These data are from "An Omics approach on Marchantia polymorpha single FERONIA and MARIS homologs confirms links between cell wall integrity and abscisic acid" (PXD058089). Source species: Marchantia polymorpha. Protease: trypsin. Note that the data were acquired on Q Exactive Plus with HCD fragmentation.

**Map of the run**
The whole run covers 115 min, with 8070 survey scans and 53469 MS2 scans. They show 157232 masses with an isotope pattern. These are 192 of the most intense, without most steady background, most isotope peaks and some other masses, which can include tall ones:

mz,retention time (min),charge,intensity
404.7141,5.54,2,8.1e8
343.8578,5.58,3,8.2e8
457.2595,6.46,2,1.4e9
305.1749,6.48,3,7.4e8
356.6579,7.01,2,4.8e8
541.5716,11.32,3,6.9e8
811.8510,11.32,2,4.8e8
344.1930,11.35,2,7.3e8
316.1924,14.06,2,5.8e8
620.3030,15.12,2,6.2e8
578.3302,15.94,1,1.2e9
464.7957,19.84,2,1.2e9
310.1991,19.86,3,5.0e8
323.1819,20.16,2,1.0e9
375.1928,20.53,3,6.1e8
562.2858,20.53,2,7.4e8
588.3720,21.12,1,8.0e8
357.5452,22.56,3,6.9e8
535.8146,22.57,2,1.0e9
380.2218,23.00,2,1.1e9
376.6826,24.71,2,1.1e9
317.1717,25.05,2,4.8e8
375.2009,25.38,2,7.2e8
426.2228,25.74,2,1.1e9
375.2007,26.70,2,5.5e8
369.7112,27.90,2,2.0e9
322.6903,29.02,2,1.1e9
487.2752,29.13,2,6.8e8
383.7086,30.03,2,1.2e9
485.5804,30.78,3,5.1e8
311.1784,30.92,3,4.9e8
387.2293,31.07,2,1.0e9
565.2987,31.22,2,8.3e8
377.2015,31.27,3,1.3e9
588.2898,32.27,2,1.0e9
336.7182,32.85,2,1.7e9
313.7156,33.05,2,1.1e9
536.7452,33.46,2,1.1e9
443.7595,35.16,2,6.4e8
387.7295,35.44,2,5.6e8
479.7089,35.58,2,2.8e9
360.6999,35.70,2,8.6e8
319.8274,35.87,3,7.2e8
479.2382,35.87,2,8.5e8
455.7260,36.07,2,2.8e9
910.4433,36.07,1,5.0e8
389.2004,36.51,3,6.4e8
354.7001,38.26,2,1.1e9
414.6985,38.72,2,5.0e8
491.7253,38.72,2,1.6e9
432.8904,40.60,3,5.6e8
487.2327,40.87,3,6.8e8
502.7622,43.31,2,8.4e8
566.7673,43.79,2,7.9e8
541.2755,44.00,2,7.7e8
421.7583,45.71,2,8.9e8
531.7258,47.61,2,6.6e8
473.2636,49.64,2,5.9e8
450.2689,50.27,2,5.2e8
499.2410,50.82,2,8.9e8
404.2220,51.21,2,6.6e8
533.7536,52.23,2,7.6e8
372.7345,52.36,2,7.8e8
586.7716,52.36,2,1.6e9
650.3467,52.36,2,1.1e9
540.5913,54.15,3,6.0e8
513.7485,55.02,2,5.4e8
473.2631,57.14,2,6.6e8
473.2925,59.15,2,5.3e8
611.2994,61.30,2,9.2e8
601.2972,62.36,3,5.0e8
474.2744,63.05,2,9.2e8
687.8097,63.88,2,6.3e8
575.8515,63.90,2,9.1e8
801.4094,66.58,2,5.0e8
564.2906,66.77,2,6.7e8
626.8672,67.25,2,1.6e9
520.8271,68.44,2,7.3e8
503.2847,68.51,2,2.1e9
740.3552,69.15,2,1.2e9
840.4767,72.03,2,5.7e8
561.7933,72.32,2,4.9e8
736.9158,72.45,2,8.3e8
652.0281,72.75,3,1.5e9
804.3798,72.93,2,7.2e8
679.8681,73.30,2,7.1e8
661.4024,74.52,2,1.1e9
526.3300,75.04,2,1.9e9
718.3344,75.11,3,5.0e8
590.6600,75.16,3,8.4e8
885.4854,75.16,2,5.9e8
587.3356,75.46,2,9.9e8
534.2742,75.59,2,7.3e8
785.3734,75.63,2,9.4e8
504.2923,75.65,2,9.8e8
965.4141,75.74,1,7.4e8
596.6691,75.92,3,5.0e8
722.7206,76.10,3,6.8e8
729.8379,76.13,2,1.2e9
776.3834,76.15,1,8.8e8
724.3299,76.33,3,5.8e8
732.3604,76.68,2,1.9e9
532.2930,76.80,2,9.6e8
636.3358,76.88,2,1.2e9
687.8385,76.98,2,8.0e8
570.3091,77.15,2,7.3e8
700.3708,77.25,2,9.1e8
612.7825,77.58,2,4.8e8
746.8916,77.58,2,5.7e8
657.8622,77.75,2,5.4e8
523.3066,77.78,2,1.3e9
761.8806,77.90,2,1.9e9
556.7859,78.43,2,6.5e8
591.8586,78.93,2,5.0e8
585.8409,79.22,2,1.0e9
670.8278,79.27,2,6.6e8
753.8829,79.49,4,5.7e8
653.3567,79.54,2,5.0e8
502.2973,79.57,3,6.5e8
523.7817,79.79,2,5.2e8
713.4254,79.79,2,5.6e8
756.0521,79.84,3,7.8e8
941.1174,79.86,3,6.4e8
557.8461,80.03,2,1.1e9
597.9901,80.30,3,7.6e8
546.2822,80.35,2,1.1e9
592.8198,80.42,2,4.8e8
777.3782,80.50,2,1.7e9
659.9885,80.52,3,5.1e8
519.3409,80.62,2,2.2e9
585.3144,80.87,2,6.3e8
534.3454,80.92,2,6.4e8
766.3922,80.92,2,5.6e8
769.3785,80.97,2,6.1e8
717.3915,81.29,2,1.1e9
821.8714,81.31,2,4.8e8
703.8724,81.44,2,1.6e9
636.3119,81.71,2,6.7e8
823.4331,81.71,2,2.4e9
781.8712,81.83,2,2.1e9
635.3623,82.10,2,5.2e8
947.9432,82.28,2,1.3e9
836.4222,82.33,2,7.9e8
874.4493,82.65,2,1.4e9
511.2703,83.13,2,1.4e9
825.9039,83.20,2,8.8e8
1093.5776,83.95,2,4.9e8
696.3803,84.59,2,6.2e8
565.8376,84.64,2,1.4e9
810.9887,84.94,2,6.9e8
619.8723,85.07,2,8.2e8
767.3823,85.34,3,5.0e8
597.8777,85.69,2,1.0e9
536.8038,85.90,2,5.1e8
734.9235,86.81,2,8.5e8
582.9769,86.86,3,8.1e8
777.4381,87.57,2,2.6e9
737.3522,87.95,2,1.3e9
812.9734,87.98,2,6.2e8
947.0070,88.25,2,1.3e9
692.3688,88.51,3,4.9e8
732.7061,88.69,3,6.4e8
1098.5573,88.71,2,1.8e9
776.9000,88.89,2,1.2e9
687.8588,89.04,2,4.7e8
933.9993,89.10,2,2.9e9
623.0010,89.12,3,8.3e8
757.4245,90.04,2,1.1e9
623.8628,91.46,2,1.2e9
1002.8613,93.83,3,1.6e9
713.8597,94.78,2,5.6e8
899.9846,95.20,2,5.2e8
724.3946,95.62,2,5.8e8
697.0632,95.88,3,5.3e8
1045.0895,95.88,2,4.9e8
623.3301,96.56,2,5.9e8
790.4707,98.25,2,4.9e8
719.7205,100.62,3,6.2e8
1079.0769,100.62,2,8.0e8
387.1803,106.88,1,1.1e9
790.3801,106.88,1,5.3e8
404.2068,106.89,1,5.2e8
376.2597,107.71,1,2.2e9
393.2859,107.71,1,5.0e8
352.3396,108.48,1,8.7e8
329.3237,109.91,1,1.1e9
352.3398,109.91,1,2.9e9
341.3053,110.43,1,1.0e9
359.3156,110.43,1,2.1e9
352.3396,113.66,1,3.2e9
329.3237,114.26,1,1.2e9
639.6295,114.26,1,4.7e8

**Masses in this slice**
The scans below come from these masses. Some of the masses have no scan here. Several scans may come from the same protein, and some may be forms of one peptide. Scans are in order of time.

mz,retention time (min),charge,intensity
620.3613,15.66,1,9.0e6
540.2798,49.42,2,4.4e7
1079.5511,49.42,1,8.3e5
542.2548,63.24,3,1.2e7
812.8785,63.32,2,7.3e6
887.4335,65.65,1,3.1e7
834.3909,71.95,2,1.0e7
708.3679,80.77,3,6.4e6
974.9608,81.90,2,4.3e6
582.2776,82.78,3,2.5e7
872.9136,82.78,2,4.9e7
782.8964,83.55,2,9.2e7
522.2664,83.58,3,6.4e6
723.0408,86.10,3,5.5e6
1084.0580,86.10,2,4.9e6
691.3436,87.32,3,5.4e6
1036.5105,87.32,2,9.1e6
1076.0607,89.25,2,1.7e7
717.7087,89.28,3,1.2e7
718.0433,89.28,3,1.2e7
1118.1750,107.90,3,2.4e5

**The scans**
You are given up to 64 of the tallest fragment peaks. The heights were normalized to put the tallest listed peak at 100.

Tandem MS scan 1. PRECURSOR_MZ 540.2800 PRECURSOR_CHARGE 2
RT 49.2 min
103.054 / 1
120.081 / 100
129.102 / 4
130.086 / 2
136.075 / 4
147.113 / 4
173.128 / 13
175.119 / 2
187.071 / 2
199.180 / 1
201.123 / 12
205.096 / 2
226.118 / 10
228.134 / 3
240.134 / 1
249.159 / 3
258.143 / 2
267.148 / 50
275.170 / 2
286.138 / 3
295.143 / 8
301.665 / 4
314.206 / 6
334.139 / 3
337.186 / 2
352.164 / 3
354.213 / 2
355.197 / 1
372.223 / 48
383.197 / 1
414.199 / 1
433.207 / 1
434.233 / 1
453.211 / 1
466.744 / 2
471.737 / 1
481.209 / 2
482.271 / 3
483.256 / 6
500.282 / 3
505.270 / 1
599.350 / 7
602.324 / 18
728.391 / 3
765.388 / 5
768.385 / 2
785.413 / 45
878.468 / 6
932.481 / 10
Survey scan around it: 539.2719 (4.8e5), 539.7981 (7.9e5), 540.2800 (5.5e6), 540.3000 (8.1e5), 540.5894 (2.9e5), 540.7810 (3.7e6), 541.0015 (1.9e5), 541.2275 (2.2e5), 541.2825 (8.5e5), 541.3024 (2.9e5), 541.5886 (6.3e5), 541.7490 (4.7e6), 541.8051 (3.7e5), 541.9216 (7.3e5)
Likeliest peptide: FFGEVQPQK (confidence 0.99)
Source protein: Alpha-1,4 glucan phosphorylase (AXG93_1335s1250, A0A176W7D3)
Peak annotations: 120.08 [F immonium] | 129.10 [y1-H2O] | 130.09 [y1-NH3] | 147.11 [y1] | 187.07 [int(GE)] | 205.10 [int(FG)] | 226.12 [int(QP)] | 228.13 [int(VQ)] | 258.14 [y2-NH3] | 267.15 [a2] | 275.17 [y2] | 286.14 [int(GEV)] | 295.14 [b2] | 334.14 [int(FGE)] | 352.16 [b3] | 354.21 [y3-H2O] | 355.20 [y3-NH3] | 372.22 [y3] | 414.20 [int(GEVQ)] | 433.21 [int(FGEV)] | 453.21 [a4] | 466.74 [y8++] | 481.21 [b4] | 482.27 [y4-H2O] | 483.26 [y4-NH3] | 500.28 [y4] | 599.35 [y5] | 728.39 [y6] | 768.39 [y7-NH3] | 785.41 [y7] | 932.48 [y8]

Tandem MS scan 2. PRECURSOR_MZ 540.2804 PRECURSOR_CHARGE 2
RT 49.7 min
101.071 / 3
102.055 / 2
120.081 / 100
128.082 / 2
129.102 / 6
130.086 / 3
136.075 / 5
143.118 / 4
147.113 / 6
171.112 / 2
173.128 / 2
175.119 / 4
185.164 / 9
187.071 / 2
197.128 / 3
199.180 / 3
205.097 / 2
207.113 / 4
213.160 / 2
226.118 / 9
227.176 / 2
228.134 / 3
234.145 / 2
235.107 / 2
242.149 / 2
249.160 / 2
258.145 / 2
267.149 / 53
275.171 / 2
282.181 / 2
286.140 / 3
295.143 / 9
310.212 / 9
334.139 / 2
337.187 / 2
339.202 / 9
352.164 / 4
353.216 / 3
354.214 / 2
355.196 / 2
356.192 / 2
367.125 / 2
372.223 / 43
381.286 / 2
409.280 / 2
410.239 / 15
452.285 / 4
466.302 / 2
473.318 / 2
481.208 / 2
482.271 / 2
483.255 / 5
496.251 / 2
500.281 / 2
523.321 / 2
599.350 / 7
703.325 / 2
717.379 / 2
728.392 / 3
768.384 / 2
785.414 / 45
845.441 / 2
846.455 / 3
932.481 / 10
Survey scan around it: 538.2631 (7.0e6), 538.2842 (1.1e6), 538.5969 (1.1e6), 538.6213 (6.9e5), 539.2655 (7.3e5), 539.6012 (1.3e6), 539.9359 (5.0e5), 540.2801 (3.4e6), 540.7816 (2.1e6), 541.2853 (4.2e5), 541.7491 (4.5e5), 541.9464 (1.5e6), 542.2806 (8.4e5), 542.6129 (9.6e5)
The same precursor as scan 1. Shared peaks include that scan's y1, y2, y3, y4, y5, y6, y7 and y8.
Likeliest peptide: FFGEVQPQK (confidence 0.99)
Source protein: Alpha-1,4 glucan phosphorylase (AXG93_1335s1250, A0A176W7D3)
Peak annotations: 101.07 [Q immonium] | 102.06 [E immonium] | 120.08 [F immonium] | 129.10 [y1-H2O] | 130.09 [y1-NH3] | 147.11 [y1] | 187.07 [int(GE)] | 205.10 [int(FG)] | 226.12 [int(QP)] | 228.13 [int(VQ)] | 258.15 [y2-NH3] | 267.15 [a2] | 275.17 [y2] | 286.14 [int(GEV)] | 295.14 [b2] | 334.14 [int(FGE)] | 352.16 [b3] | 354.21 [y3-H2O] | 355.20 [y3-NH3] | 372.22 [y3] | 481.21 [b4] | 482.27 [y4-H2O] | 483.26 [y4-NH3] | 500.28 [y4] | 599.35 [y5] | 728.39 [y6] | 768.38 [y7-NH3] | 785.41 [y7] | 932.48 [y8]

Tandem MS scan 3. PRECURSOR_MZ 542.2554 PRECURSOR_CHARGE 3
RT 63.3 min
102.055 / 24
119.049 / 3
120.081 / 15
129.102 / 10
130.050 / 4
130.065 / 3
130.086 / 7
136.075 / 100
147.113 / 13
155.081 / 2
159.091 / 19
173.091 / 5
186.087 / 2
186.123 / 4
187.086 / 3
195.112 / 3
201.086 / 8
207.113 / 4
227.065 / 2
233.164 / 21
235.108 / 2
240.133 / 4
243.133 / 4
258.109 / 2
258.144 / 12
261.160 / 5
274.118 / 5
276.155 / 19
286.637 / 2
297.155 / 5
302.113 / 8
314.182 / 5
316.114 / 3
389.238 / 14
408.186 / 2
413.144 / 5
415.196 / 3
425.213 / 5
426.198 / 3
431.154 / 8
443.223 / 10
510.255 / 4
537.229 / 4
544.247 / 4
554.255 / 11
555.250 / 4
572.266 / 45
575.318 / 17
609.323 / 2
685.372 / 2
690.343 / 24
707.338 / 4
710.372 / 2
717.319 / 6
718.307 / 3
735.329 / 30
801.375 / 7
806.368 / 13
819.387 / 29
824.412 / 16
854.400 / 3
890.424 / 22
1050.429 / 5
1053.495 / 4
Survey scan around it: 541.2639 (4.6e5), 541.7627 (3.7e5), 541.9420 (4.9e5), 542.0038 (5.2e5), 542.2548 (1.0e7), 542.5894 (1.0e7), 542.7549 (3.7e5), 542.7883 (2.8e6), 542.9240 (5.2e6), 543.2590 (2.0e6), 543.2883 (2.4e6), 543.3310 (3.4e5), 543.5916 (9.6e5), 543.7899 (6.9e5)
Likeliest peptide: KGQEEYAEDWLEK (confidence 0.99)
Source protein: Alpha-1,4 glucan phosphorylase (AXG93_1335s1250, A0A176W7D3)
Peak annotations: 102.06 [E immonium] | 129.10 [y1-H2O] | 130.09 [y1-NH3] | 136.08 [Y immonium] | 147.11 [y1] | 159.09 [W immonium] | 173.09 [int(AE-CO)] | 186.09 [int(GQ)] | 186.12 [b2] | 201.09 [int(AE)] | 207.11 [int(YA-CO)] | 235.11 [int(YA)] | 243.13 [int(LE)] | 258.11 [int(QE)] | 258.14 [y2-H2O] | 274.12 [int(DW-CO)] | 276.16 [y2] | 286.64 [b5++] | 297.16 [b3-NH3] | 302.11 [int(DW)] | 314.18 [b3] | 316.11 [int(AED)] | 389.24 [y3] | 413.14 [int(EDW-H2O)] | 415.20 [int(DWL)] | 425.21 [b4-H2O] | 426.20 [b4-NH3] | 431.15 [int(EDW)] | 443.22 [b4] | 554.26 [b5-H2O] | 572.27 [b5] | 575.32 [y4] | 690.34 [y5] | 707.34 [a6] | 717.32 [b6-H2O] | 718.31 [b6-NH3] | 735.33 [b6] | 801.38 [y6-H2O] | 806.37 [b7] | 819.39 [y6] | 890.42 [y7] | 1050.43 [b9] | 1053.50 [y8]

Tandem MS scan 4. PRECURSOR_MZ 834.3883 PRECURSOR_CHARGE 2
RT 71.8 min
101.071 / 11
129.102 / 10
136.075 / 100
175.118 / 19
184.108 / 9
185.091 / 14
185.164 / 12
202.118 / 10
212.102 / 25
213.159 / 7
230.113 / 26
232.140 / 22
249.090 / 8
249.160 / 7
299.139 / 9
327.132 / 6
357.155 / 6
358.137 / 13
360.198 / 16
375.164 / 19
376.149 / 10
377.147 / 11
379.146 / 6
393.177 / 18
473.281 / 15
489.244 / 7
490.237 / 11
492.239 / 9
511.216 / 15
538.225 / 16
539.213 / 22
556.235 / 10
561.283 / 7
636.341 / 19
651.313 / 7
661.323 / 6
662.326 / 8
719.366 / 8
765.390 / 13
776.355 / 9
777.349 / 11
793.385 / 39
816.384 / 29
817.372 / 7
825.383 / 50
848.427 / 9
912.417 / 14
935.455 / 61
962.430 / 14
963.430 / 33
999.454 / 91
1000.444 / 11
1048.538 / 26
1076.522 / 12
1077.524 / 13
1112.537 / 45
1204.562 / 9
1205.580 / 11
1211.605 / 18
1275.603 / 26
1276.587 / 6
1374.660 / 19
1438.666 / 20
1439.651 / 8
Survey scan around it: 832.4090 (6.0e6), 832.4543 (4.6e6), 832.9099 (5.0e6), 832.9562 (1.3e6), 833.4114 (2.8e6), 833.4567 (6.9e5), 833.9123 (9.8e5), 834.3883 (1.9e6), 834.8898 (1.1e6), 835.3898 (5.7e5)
Likeliest peptide: QTYYISM[Oxidation]EYLQGR (confidence 0.99)
Source protein: Alpha-1,4 glucan phosphorylase (AXG93_1335s1250, A0A176W7D3)
Peak annotations: 101.07 [a1] | 136.08 [Y immonium] | 175.12 [y1] | 202.12 [a2] | 212.10 [b2-H2O] | 230.11 [b2] | 232.14 [y2] | 299.14 [int(YY-CO)] | 327.13 [int(YY)] | 360.20 [y3] | 375.16 [b3-H2O] | 376.15 [b3-NH3] | 393.18 [b3] | 473.28 [y4] | 538.23 [b4-H2O] | 539.21 [b4-NH3] | 556.24 [b4] | 636.34 [y5] | 651.31 [b5-H2O] | 765.39 [y6] | 825.38 [parent-H2O++] | 848.43 [y7-CH4SO] | 912.42 [y7] | 935.46 [y8-CH4SO] | 999.45 [y8] | 1048.54 [y9-CH4SO] | 1112.54 [y9] | 1211.61 [y10-CH4SO] | 1275.60 [y10] | 1374.66 [y11-CH4SO] | 1438.67 [y11]

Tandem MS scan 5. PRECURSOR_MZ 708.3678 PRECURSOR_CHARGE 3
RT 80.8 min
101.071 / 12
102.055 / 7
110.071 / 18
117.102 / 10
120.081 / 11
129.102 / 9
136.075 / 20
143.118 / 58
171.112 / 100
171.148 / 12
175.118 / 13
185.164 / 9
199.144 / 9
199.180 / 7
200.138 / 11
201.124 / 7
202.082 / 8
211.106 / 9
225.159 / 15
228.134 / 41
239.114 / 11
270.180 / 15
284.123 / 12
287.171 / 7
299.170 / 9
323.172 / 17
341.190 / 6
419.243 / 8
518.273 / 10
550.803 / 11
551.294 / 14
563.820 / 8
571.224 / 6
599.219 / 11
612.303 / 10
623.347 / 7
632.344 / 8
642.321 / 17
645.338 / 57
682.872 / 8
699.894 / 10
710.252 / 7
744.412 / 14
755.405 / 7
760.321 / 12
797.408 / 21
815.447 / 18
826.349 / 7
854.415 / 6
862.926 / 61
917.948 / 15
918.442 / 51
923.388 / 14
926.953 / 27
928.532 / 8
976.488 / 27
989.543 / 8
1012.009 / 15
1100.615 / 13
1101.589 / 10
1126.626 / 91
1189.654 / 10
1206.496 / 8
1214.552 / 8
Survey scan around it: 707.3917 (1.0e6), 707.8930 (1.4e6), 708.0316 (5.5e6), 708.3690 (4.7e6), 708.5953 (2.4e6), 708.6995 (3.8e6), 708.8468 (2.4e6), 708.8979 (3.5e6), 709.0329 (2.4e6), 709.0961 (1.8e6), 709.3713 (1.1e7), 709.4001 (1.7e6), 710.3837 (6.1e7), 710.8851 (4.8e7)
Likeliest peptide: VAVQMNDTHPTLAVPELMR as its M+1 isotope (confidence 0.99)
Source protein: Alpha-1,4 glucan phosphorylase (AXG93_1335s1250, A0A176W7D3)
Peak annotations: 101.07 [Q immonium] | 102.06 [E immonium] | 110.07 [H immonium] | 143.12 [a2] | 171.11 [b2] | 175.12 [y1] | 200.14 [int(VQ-CO)] | 228.13 [int(VQ)] | 239.11 [int(TH)] | 270.18 [b3] | 299.17 [int(AVQ)] | 323.17 [y5++] | 419.24 [y3] | 563.82 [y10++] | 623.35 [y11-H2O++] | 632.34 [y11++] | 645.34 [y5] | 682.87 [y12++] | 744.41 [y6] | 797.41 [y14++] | 815.45 [y7] | 854.42 [y15-NH3++] | 862.93 [y15++] | 917.95 [y16-H2O++] | 918.44 [y16-NH3++] | 926.95 [y16++] | 928.53 [y8] | 976.49 [y17++] | 1012.01 [y18++] | 1126.63 [y10]

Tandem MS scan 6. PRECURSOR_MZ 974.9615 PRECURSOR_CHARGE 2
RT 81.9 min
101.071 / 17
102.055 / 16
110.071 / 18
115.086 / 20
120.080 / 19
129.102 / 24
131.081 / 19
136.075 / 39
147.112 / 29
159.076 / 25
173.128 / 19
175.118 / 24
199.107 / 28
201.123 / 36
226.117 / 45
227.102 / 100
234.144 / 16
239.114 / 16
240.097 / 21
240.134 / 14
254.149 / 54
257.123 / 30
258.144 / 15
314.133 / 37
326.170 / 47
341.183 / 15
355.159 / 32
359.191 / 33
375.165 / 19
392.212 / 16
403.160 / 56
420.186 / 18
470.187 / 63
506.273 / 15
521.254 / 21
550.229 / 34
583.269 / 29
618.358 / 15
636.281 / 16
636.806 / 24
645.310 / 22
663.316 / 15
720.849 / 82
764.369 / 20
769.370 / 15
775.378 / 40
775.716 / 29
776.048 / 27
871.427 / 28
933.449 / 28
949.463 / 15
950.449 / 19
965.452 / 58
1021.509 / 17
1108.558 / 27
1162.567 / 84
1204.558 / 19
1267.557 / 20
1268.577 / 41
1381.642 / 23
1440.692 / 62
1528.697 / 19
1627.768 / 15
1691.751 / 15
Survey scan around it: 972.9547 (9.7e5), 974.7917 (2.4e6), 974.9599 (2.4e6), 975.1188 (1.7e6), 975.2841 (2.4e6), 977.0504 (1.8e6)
Likeliest peptide: QQYFLC[Carbamidomethyl]SASLQDIM[Oxidation]AR as its M+2 isotope (confidence 0.75); QQYFLC[Carbamidomethyl]SASLQ[Deamidated]DIM[Oxidation]AR as its M+1 isotope (confidence 0.10)
Deamidation and a 13C precursor both add about 1 Da.
Source protein: Alpha-1,4 glucan phosphorylase (AXG93_1335s1250, A0A176W7D3)
Peak annotations (best match): 101.07 [a1] | 120.08 [F immonium] | 136.08 [Y immonium] | 175.12 [y1] | 239.11 [b2-H2O] | 240.10 [b2-NH3] | 257.12 [b2] | 359.19 [int(SASL)] | 403.16 [b3-NH3] | 420.19 [b3] | 506.27 [y4] | 550.23 [b4-NH3] | 663.32 [b5-NH3] | 764.37 [y13++]

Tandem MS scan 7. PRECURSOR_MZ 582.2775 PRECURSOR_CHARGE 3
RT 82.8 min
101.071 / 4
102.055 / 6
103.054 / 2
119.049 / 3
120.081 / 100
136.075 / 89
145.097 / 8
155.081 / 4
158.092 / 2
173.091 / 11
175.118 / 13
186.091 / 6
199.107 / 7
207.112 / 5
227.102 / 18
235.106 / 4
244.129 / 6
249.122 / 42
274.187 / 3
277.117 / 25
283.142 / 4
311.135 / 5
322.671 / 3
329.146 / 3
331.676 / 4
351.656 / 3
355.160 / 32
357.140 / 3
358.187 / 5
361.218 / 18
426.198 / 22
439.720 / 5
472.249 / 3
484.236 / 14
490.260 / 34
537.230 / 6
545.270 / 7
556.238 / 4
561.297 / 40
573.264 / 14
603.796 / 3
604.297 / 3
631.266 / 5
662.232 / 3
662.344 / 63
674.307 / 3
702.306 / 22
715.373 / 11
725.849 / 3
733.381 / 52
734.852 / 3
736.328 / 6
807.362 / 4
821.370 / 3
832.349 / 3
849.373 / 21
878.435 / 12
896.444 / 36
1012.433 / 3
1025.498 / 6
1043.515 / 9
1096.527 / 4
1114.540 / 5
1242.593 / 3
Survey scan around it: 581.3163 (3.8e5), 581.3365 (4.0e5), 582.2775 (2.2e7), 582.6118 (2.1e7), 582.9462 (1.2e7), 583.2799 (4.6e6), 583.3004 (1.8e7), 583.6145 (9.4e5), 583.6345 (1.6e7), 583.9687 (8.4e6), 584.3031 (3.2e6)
Likeliest peptide: FEPEQAFYATAESVR (confidence 0.99)
Source protein: Alpha-1,4 glucan phosphorylase (AXG93_1335s1250, A0A176W7D3)
Peak annotations: 101.07 [Q immonium] | 102.06 [E immonium] | 120.08 [F immonium] | 136.08 [Y immonium] | 145.10 [int(AT-CO)] | 155.08 [int(AT-H2O)] | 158.09 [y1-NH3] | 173.09 [int(AT)] | 175.12 [y1] | 199.11 [int(EP-CO)] | 207.11 [int(YA-CO)] | 227.10 [int(EP)] | 235.11 [int(YA)] | 244.13 [int(ATA)] | 249.12 [a2] | 274.19 [y2] | 277.12 [b2] | 283.14 [int(FY-CO)] | 311.14 [int(FY)] | 322.67 [y6-H2O++] | 329.15 [int(EQA)] | 331.68 [y6++] | 355.16 [int(PEQ)] | 358.19 [y7-H2O++] | 361.22 [y3] | 426.20 [int(PEQA)] | 439.72 [y8-H2O++] | 472.25 [y4-H2O] | 490.26 [y4] | 561.30 [y5] | 573.26 [int(PEQAF)] | 631.27 [b5] | 662.34 [y6] | 674.31 [a6] | 702.31 [b6] | 715.37 [y7-H2O] | 725.85 [y13-H2O++] | 733.38 [y7] | 734.85 [y13++] | 736.33 [int(PEQAFY)] | 832.35 [b7-NH3] | 849.37 [b7] | 878.44 [y8-H2O] | 896.44 [y8] | 1012.43 [b8] | 1025.50 [y9-H2O] | 1043.52 [y9] | 1096.53 [y10-H2O] | 1114.54 [y10]

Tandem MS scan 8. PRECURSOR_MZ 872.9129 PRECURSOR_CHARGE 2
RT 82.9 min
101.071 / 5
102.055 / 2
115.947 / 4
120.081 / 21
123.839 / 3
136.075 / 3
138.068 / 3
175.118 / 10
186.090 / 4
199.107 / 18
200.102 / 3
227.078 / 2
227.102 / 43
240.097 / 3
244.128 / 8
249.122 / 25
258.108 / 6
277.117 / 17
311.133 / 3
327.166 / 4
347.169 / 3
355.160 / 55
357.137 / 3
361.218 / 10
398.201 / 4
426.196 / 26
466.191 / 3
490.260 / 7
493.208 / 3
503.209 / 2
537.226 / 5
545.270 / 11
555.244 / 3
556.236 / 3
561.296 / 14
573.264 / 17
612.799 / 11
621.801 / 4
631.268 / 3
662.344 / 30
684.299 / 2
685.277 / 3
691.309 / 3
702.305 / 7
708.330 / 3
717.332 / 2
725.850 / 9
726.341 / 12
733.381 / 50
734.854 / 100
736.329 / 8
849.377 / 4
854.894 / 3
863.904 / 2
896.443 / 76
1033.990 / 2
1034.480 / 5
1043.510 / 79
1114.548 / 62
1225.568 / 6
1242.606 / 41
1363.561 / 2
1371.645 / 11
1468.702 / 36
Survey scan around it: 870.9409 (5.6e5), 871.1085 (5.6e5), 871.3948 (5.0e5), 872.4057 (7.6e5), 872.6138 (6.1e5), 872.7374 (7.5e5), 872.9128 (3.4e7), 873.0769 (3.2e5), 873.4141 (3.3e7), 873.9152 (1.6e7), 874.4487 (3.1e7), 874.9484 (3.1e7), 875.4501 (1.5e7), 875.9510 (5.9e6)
The same neutral mass as scan 7, at another charge and at about the same time. Recurring here: that scan's y4, y5, y6, y7, y8, y9, y10 and y13++.
Likeliest peptide: FEPEQAFYATAESVR (confidence 0.99)
Source protein: Alpha-1,4 glucan phosphorylase (AXG93_1335s1250, A0A176W7D3)
Peak annotations: 101.07 [Q immonium] | 102.06 [E immonium] | 120.08 [F immonium] | 136.08 [Y immonium] | 175.12 [y1] | 199.11 [int(EP-CO)] | 200.10 [int(QA)] | 227.10 [int(EP)] | 240.10 [int(EQ-H2O)] | 244.13 [int(ATA)] | 249.12 [a2] | 258.11 [int(EQ)] | 277.12 [b2] | 347.17 [int(QAF)] | 355.16 [int(PEQ)] | 361.22 [y3] | 426.20 [int(PEQA)] | 490.26 [y4] | 503.21 [b4] | 561.30 [y5] | 573.26 [int(PEQAF)] | 612.80 [y11-H2O++] | 621.80 [y11++] | 631.27 [b5] | 662.34 [y6] | 684.30 [b6-H2O] | 685.28 [b6-NH3] | 702.31 [b6] | 725.85 [y13-H2O++] | 726.34 [y13-NH3++] | 733.38 [y7] | 734.85 [y13++] | 736.33 [int(PEQAFY)] | 849.38 [b7] | 863.90 [parent-H2O++] | 896.44 [y8] | 1043.51 [y9] | 1114.55 [y10] | 1225.57 [y11-NH3] | 1242.61 [y11] | 1371.65 [y12] | 1468.70 [y13]

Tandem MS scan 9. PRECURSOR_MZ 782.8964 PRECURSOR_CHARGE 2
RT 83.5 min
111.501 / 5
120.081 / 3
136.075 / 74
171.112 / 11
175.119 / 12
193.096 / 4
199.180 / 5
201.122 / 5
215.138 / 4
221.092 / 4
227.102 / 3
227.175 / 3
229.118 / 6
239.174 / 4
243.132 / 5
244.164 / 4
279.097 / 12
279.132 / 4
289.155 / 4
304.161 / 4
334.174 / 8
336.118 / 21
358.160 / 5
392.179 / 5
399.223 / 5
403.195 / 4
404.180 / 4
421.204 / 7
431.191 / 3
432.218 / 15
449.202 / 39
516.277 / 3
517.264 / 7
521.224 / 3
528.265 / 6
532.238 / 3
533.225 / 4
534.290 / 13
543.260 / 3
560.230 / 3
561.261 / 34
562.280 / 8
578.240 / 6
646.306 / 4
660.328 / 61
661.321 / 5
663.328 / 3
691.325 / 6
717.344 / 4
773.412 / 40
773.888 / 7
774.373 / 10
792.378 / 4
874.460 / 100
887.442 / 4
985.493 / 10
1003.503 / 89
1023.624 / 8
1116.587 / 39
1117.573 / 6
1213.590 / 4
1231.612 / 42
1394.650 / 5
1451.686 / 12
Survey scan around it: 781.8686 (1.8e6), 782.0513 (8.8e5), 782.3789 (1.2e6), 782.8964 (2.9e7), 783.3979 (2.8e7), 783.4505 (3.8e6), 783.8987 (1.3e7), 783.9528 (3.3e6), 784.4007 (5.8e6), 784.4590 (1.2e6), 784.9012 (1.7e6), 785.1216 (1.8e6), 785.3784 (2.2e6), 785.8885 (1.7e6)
Likeliest peptide: LGYDLETIVEQER (confidence 0.99)
Source protein: Alpha-1,4 glucan phosphorylase (AXG93_1335s1250, A0A176W7D3)
Peak annotations: 136.08 [Y immonium] | 171.11 [b2] | 175.12 [y1] | 193.10 [int(GY-CO)] | 201.12 [int(DL-CO)] | 215.14 [int(TI)] | 221.09 [int(GY)] | 229.12 [int(DL)] | 243.13 [int(LE)] | 279.10 [int(YD)] | 304.16 [y2] | 334.17 [b3] | 336.12 [int(GYD)] | 358.16 [int(DLE)] | 392.18 [int(YDL)] | 421.20 [a4] | 431.19 [b4-H2O] | 432.22 [y3] | 449.20 [b4] | 521.22 [int(YDLE)] | 534.29 [a5] | 561.26 [y4] | 562.28 [b5] | 660.33 [y5] | 663.33 [a6] | 691.33 [b6] | 717.34 [y12-H2O++] | 773.41 [y6] | 773.89 [parent-H2O++] | 774.37 [parent-NH3++] | 792.38 [b7] | 874.46 [y7] | 887.44 [b8-H2O] | 985.49 [y8-H2O] | 1003.50 [y8] | 1116.59 [y9] | 1231.61 [y10] | 1451.69 [y12]

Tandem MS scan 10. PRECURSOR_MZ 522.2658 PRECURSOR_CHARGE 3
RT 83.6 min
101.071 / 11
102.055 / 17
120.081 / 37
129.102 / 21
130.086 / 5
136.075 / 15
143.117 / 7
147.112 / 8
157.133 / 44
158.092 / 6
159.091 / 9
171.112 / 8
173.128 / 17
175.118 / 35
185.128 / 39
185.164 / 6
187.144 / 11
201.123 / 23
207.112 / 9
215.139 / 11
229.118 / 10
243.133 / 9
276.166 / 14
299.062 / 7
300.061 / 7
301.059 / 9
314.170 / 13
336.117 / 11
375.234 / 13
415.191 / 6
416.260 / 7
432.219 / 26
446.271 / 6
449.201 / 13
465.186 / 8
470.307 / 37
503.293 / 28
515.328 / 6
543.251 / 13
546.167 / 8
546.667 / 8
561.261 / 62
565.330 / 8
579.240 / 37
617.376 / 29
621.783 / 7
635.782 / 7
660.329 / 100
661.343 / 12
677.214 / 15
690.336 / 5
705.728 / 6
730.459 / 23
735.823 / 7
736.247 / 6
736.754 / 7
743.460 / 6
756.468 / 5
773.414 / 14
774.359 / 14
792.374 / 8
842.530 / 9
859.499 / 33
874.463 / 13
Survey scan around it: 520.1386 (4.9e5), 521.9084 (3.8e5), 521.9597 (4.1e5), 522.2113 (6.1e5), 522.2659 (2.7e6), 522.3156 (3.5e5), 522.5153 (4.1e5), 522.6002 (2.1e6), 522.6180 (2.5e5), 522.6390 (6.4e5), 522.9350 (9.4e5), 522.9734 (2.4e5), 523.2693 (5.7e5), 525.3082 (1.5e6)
The same neutral mass as scan 9, in a different charge state and at about the same time. Recurring here: scan 9's b4, b7, y1, y3, y4, y5, y6 and y7.
Likeliest peptide: LGYDLETIVEQER (confidence 0.99)
Source protein: Alpha-1,4 glucan phosphorylase (AXG93_1335s1250, A0A176W7D3)
Peak annotations: 101.07 [Q immonium] | 102.06 [E immonium] | 136.08 [Y immonium] | 143.12 [a2] | 158.09 [y1-NH3] | 171.11 [b2] | 175.12 [y1] | 336.12 [int(GYD)] | 415.19 [y3-NH3] | 432.22 [y3] | 449.20 [b4] | 543.25 [y4-H2O] | 561.26 [y4] | 660.33 [y5] | 773.41 [y6] | 774.36 [b7-H2O] | 792.37 [b7] | 874.46 [y7]

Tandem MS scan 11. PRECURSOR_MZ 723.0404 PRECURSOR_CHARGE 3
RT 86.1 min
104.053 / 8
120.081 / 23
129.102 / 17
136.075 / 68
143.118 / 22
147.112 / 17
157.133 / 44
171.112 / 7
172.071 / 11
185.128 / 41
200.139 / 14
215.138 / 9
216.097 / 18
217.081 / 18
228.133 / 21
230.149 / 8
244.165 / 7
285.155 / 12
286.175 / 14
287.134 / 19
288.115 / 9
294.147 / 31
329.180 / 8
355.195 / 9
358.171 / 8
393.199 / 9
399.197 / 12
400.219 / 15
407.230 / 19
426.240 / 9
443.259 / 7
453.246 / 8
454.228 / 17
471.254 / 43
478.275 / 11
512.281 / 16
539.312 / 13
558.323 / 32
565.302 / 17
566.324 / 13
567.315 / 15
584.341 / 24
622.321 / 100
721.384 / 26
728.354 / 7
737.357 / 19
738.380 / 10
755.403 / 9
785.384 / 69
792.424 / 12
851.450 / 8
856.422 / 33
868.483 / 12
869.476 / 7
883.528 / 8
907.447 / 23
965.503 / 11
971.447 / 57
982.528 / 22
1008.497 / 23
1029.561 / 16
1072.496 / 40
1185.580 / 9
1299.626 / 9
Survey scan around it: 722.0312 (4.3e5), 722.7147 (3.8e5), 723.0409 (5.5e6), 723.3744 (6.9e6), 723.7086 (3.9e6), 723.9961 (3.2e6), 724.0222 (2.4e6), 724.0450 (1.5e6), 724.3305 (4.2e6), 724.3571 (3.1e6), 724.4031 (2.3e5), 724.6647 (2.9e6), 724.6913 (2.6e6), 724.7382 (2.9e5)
Likeliest peptide: ALTNAIGNLNLTDAYGSALM[Oxidation]K (confidence 0.99)
Source protein: Alpha-1,4 glucan phosphorylase (AXG93_1335s1250, A0A176W7D3)
Peak annotations: 104.05 [M immonium] | 129.10 [y1-H2O] | 136.08 [Y immonium] | 143.12 [int(IG-CO)] | 147.11 [y1] | 157.13 [a2] | 171.11 [int(IG)] | 172.07 [int(GN)] | 185.13 [b2] | 200.14 [int(NL-CO)] | 215.14 [int(LT)] | 216.10 [int(TN)] | 217.08 [int(TD)] | 228.13 [int(NL)] | 230.15 [y2-CH4SO] | 285.16 [int(IGN)] | 286.18 [b3] | 287.13 [int(TNA)] | 294.15 [y2] | 329.18 [int(LTN)] | 393.20 [y7++] | 399.20 [int(GNLN)] | 400.22 [b4] | 407.23 [y3] | 443.26 [a5] | 453.25 [b5-H2O] | 454.23 [b5-NH3] | 471.25 [b5] | 558.32 [y6-CH4SO] | 565.30 [y5] | 566.32 [b6-H2O] | 567.32 [b6-NH3] | 584.34 [b6] | 622.32 [y6] | 721.38 [y7-CH4SO] | 738.38 [b8-NH3] | 755.40 [b8] | 785.38 [y7] | 792.42 [y8-CH4SO] | 856.42 [y8] | 868.48 [b9] | 907.45 [y9-CH4SO] | 965.50 [b10-NH3] | 971.45 [y9] | 982.53 [b10] | 1008.50 [y10-CH4SO] | 1072.50 [y10] | 1185.58 [y11] | 1299.63 [y12]

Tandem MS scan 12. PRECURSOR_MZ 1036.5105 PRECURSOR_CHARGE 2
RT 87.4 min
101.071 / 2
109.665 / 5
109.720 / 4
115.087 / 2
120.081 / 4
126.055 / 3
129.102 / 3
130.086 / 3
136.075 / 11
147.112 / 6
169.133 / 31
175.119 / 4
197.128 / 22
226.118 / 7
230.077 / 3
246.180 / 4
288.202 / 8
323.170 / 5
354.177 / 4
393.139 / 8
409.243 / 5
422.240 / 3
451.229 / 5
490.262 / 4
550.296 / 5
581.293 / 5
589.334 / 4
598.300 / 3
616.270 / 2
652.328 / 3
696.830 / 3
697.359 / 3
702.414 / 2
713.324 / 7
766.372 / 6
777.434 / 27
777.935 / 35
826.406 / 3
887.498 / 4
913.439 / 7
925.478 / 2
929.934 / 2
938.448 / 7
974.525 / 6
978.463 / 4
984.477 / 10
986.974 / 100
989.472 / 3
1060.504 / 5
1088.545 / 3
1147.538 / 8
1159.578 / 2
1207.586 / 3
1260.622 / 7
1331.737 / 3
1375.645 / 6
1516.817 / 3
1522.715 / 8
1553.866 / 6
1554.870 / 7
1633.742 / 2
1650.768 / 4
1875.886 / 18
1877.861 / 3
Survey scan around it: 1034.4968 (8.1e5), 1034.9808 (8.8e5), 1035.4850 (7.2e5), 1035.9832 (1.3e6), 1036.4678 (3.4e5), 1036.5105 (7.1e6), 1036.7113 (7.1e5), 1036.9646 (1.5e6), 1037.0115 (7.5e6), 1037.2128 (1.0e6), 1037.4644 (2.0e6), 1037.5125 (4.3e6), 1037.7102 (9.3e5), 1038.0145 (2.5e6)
Likeliest peptide: VPPQQFDLYAFNAGDYVK (confidence 0.99)
Source protein: Alpha-1,4 glucan phosphorylase (AXG93_1335s1250, A0A176W7D3)
Peak annotations: 101.07 [Q immonium] | 120.08 [F immonium] | 129.10 [y1-H2O] | 130.09 [y1-NH3] | 136.08 [Y immonium] | 147.11 [y1] | 169.13 [a2] | 197.13 [b2] | 226.12 [int(PQ)] | 246.18 [y2] | 323.17 [int(PPQ)] | 354.18 [int(PQQ)] | 409.24 [y3] | 422.24 [b4] | 451.23 [int(PPQQ)] | 550.30 [b5] | 581.29 [y5] | 598.30 [int(PPQQF)] | 616.27 [int(PQQFD)] | 652.33 [y6] | 697.36 [b6] | 713.32 [int(PPQQFD)] | 766.37 [y7] | 913.44 [y8] | 925.48 [b8] | 929.93 [y16-NH3++] | 938.45 [y16++] | 978.46 [y17-NH3++] | 984.48 [y9] | 986.97 [y17++] | 1088.55 [b9] | 1147.54 [y10] | 1159.58 [b10] | 1260.62 [y11] | 1375.65 [y12] | 1522.72 [y13] | 1633.74 [y14-NH3] | 1650.77 [y14] | 1875.89 [y16]

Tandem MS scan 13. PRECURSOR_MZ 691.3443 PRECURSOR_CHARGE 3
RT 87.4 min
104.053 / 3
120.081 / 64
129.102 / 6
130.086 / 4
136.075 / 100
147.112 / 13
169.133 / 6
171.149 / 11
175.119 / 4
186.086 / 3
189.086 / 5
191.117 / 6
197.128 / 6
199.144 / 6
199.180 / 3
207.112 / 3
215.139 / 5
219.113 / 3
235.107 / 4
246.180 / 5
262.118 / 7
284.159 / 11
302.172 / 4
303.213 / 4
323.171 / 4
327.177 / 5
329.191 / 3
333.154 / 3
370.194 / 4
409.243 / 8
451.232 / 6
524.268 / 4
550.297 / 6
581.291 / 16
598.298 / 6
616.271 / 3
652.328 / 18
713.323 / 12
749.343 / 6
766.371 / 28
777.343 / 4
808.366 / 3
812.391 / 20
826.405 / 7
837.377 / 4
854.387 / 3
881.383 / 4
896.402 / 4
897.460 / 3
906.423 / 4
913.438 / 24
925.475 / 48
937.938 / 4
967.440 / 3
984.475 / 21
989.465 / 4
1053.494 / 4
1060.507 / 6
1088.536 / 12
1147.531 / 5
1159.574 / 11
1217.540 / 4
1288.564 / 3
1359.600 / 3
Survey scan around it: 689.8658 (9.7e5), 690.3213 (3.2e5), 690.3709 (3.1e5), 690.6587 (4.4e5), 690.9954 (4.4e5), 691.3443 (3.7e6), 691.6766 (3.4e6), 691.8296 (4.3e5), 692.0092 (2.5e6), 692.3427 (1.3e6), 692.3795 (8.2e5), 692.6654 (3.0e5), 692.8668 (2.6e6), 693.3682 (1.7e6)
Same neutral mass as scan 12, in a different charge state and at about the same time. Shared peaks include scan 12's y2, y3, y5, y6, y7, y8, y9 and y10.
Likeliest peptide: VPPQQFDLYAFNAGDYVK (confidence 0.99)
Source protein: Alpha-1,4 glucan phosphorylase (AXG93_1335s1250, A0A176W7D3)
Peak annotations: 120.08 [F immonium] | 129.10 [y1-H2O] | 130.09 [y1-NH3] | 136.08 [Y immonium] | 147.11 [y1] | 169.13 [a2] | 186.09 [int(NA)] | 191.12 [int(AF-CO)] | 197.13 [b2] | 207.11 [int(YA-CO)] | 219.11 [int(AF)] | 235.11 [int(YA)] | 246.18 [y2] | 262.12 [int(FN)] | 323.17 [int(PPQ)] | 333.15 [int(AFN)] | 409.24 [y3] | 524.27 [y4] | 550.30 [b5] | 581.29 [y5] | 598.30 [int(PPQQF)] | 616.27 [int(PQQFD)] | 652.33 [y6] | 713.32 [int(PPQQFD)] | 749.34 [y7-NH3] | 766.37 [y7] | 812.39 [b7] | 913.44 [y8] | 925.48 [b8] | 967.44 [y9-NH3] | 984.48 [y9] | 1088.54 [b9] | 1147.53 [y10] | 1159.57 [b10]

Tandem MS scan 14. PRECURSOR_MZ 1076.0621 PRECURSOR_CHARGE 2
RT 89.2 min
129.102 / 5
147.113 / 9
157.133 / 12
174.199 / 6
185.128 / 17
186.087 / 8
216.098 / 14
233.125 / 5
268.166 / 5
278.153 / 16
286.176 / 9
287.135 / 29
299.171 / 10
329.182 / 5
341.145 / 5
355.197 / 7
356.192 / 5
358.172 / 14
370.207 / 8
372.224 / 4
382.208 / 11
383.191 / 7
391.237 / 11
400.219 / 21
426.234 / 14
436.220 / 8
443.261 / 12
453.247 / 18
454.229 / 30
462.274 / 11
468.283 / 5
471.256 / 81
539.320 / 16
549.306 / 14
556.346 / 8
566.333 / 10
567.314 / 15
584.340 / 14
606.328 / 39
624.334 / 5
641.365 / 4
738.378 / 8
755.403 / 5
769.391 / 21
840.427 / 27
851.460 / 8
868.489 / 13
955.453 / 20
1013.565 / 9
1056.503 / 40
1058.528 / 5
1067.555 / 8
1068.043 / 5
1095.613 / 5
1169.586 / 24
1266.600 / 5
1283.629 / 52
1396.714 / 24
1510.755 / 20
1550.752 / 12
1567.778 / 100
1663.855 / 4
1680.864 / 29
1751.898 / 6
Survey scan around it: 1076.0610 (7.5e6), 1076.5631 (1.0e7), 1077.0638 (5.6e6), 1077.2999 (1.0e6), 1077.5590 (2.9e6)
Against scan 11, this peptide measures about 15.99 Da lighter. Shared peaks include scan 11's b2, b3, b4, b5, b6, b8, b9 and y1. Shifted by that mass: that scan's y2 to 278.15, y3 to 391.24, y5 to 549.31, y6 to 606.33, y7 to 769.39.
Likeliest peptide: ALTNAIGNLNLTDAYGSALMK (confidence 0.99)
Source protein: Alpha-1,4 glucan phosphorylase (AXG93_1335s1250, A0A176W7D3)
Peak annotations: 129.10 [y1-H2O] | 147.11 [y1] | 157.13 [a2] | 185.13 [b2] | 186.09 [int(NA)] | 216.10 [int(TN)] | 268.17 [b3-H2O] | 278.15 [y2] | 286.18 [b3] | 287.14 [int(TNA)] | 299.17 [int(NAI)] | 329.18 [int(LTN)] | 356.19 [int(NAIG)] | 372.22 [a4] | 382.21 [b4-H2O] | 383.19 [b4-NH3] | 391.24 [y3] | 400.22 [b4] | 443.26 [a5] | 453.25 [b5-H2O] | 454.23 [b5-NH3] | 462.27 [y4] | 471.26 [b5] | 549.31 [y5] | 556.35 [a6] | 566.33 [b6-H2O] | 567.31 [b6-NH3] | 584.34 [b6] | 606.33 [y6] | 624.33 [b7-NH3] | 641.37 [b7] | 738.38 [b8-NH3] | 755.40 [b8] | 769.39 [y7] | 840.43 [y8] | 851.46 [b9-NH3] | 868.49 [b9] | 955.45 [y9] | 1056.50 [y10] | 1095.61 [b11] | 1169.59 [y11] | 1266.60 [y12-NH3] | 1283.63 [y12] | 1396.71 [y13] | 1510.76 [y14] | 1550.75 [y15-NH3] | 1567.78 [y15] | 1680.86 [y16] | 1751.90 [y17]

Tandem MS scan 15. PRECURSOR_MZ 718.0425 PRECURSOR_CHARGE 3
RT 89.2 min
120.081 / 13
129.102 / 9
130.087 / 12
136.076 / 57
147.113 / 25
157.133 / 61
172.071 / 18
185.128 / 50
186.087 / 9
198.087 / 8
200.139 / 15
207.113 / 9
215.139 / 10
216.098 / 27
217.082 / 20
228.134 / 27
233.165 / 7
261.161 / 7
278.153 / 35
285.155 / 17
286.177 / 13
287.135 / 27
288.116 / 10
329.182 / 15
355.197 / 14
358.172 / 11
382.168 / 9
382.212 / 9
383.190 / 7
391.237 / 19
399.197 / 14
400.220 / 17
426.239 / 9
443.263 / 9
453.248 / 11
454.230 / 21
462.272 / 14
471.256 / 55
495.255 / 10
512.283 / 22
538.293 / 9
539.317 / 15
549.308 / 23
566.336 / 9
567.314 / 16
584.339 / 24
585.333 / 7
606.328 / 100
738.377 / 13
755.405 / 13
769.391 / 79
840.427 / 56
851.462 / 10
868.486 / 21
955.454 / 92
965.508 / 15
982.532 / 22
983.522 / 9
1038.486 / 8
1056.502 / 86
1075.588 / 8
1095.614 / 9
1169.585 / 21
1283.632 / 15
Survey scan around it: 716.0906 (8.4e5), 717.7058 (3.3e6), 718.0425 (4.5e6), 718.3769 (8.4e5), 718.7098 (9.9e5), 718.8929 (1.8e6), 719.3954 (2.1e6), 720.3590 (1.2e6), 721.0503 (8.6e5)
Likeliest peptide: ALTNAIGNLNLTDAYGSALMK as its M+1 isotope (confidence 0.99)
Source protein: Alpha-1,4 glucan phosphorylase (AXG93_1335s1250, A0A176W7D3)
Peak annotations: 129.10 [y1-H2O] | 130.09 [y1-NH3] | 136.08 [Y immonium] | 147.11 [y1] | 157.13 [a2] | 172.07 [int(GN)] | 185.13 [b2] | 186.09 [int(NA)] | 198.09 [int(TN-H2O)] | 200.14 [int(NL-CO)] | 215.14 [int(LT)] | 216.10 [int(TN)] | 217.08 [int(TD)] | 228.13 [int(NL)] | 278.15 [y2] | 285.16 [int(IGN)] | 286.18 [b3] | 287.14 [int(TNA)] | 329.18 [int(LTN)] | 382.21 [b4-H2O] | 383.19 [b4-NH3] | 391.24 [y3] | 399.20 [int(GNLN)] | 400.22 [b4] | 443.26 [a5] | 453.25 [b5-H2O] | 454.23 [b5-NH3] | 462.27 [y4] | 471.26 [b5] | 549.31 [y5] | 567.31 [b6-NH3] | 584.34 [b6] | 606.33 [y6] | 738.38 [b8-NH3] | 755.41 [b8] | 769.39 [y7] | 840.43 [y8] | 851.46 [b9-NH3] | 868.49 [b9] | 955.45 [y9] | 965.51 [b10-NH3] | 982.53 [b10] | 1038.49 [y10-H2O] | 1056.50 [y10] | 1095.61 [b11] | 1169.59 [y11] | 1283.63 [y12]

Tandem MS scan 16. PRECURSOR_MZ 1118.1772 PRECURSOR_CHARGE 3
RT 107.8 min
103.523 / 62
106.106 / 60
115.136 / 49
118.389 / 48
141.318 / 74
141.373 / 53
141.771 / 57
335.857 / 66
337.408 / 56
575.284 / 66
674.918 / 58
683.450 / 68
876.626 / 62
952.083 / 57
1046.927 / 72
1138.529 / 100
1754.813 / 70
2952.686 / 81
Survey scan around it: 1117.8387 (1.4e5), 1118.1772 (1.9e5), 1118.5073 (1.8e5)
Likeliest peptide: QKSLEVEC[Carbamidomethyl]HIVC[Carbamidomethyl]GVDEMGAAVTMNSC[Carbamidomethyl]IASR as its M+1 isotope (confidence 0.35); anything else (confidence 0.65)
Source protein: DUF7953 domain-containing protein (AXG93_2079s1070, A0A176VS29), if the peptide is right
Peak annotations: 1138.53 [y10] | 1754.81 [b15]

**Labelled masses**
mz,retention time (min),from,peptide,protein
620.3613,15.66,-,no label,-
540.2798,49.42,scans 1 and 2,FFGEVQPQK,"Alpha-1,4 glucan phosphorylase (A0A176W7D3)"
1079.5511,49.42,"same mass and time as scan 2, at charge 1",FFGEVQPQK,"Alpha-1,4 glucan phosphorylase (A0A176W7D3)"
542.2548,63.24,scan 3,KGQEEYAEDWLEK,"Alpha-1,4 glucan phosphorylase (A0A176W7D3)"
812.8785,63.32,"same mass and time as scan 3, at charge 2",KGQEEYAEDWLEK,"Alpha-1,4 glucan phosphorylase (A0A176W7D3)"
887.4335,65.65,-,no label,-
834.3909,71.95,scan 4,QTYYISM[Oxidation]EYLQGR,"Alpha-1,4 glucan phosphorylase (A0A176W7D3)"
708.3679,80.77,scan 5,VAVQMNDTHPTLAVPELMR as its M+1 isotope,"Alpha-1,4 glucan phosphorylase (A0A176W7D3)"
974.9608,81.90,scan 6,QQYFLC[Carbamidomethyl]SASLQDIM[Oxidation]AR as its M+2 isotope (uncertain),"Alpha-1,4 glucan phosphorylase (A0A176W7D3)"
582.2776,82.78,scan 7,FEPEQAFYATAESVR,"Alpha-1,4 glucan phosphorylase (A0A176W7D3)"
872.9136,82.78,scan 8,FEPEQAFYATAESVR,"Alpha-1,4 glucan phosphorylase (A0A176W7D3)"
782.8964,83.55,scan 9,LGYDLETIVEQER,"Alpha-1,4 glucan phosphorylase (A0A176W7D3)"
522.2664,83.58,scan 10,LGYDLETIVEQER,"Alpha-1,4 glucan phosphorylase (A0A176W7D3)"
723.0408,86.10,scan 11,ALTNAIGNLNLTDAYGSALM[Oxidation]K,"Alpha-1,4 glucan phosphorylase (A0A176W7D3)"
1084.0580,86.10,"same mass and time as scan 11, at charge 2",ALTNAIGNLNLTDAYGSALM[Oxidation]K,"Alpha-1,4 glucan phosphorylase (A0A176W7D3)"
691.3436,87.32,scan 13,VPPQQFDLYAFNAGDYVK,"Alpha-1,4 glucan phosphorylase (A0A176W7D3)"
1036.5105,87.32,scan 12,VPPQQFDLYAFNAGDYVK,"Alpha-1,4 glucan phosphorylase (A0A176W7D3)"
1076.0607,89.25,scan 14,ALTNAIGNLNLTDAYGSALMK,"Alpha-1,4 glucan phosphorylase (A0A176W7D3)"
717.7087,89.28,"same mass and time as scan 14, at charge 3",ALTNAIGNLNLTDAYGSALMK,"Alpha-1,4 glucan phosphorylase (A0A176W7D3)"
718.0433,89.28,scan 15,ALTNAIGNLNLTDAYGSALMK as its M+1 isotope,"Alpha-1,4 glucan phosphorylase (A0A176W7D3)"
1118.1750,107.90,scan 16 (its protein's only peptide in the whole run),QKSLEVEC[Carbamidomethyl]HIVC[Carbamidomethyl]GVDEMGAAVTMNSC[Carbamidomethyl]IASR as its M+1 isotope (only a guess),"DUF7953 domain-containing protein (A0A176VS29), if the peptide is right (rests on one peptide)"

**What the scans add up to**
- Scans 1, 2, 3, 4, 5, 6, 7, 8, 9, 10, 11, 12, 13, 14 and 15: 9 peptides of Alpha-1,4 glucan phosphorylase (AXG93_1335s1250, A0A176W7D3). These scans cover residues 57-71, 92-138, 184-196, 213-221, 260-277, 308-323 and 343-361 of its 849 residues.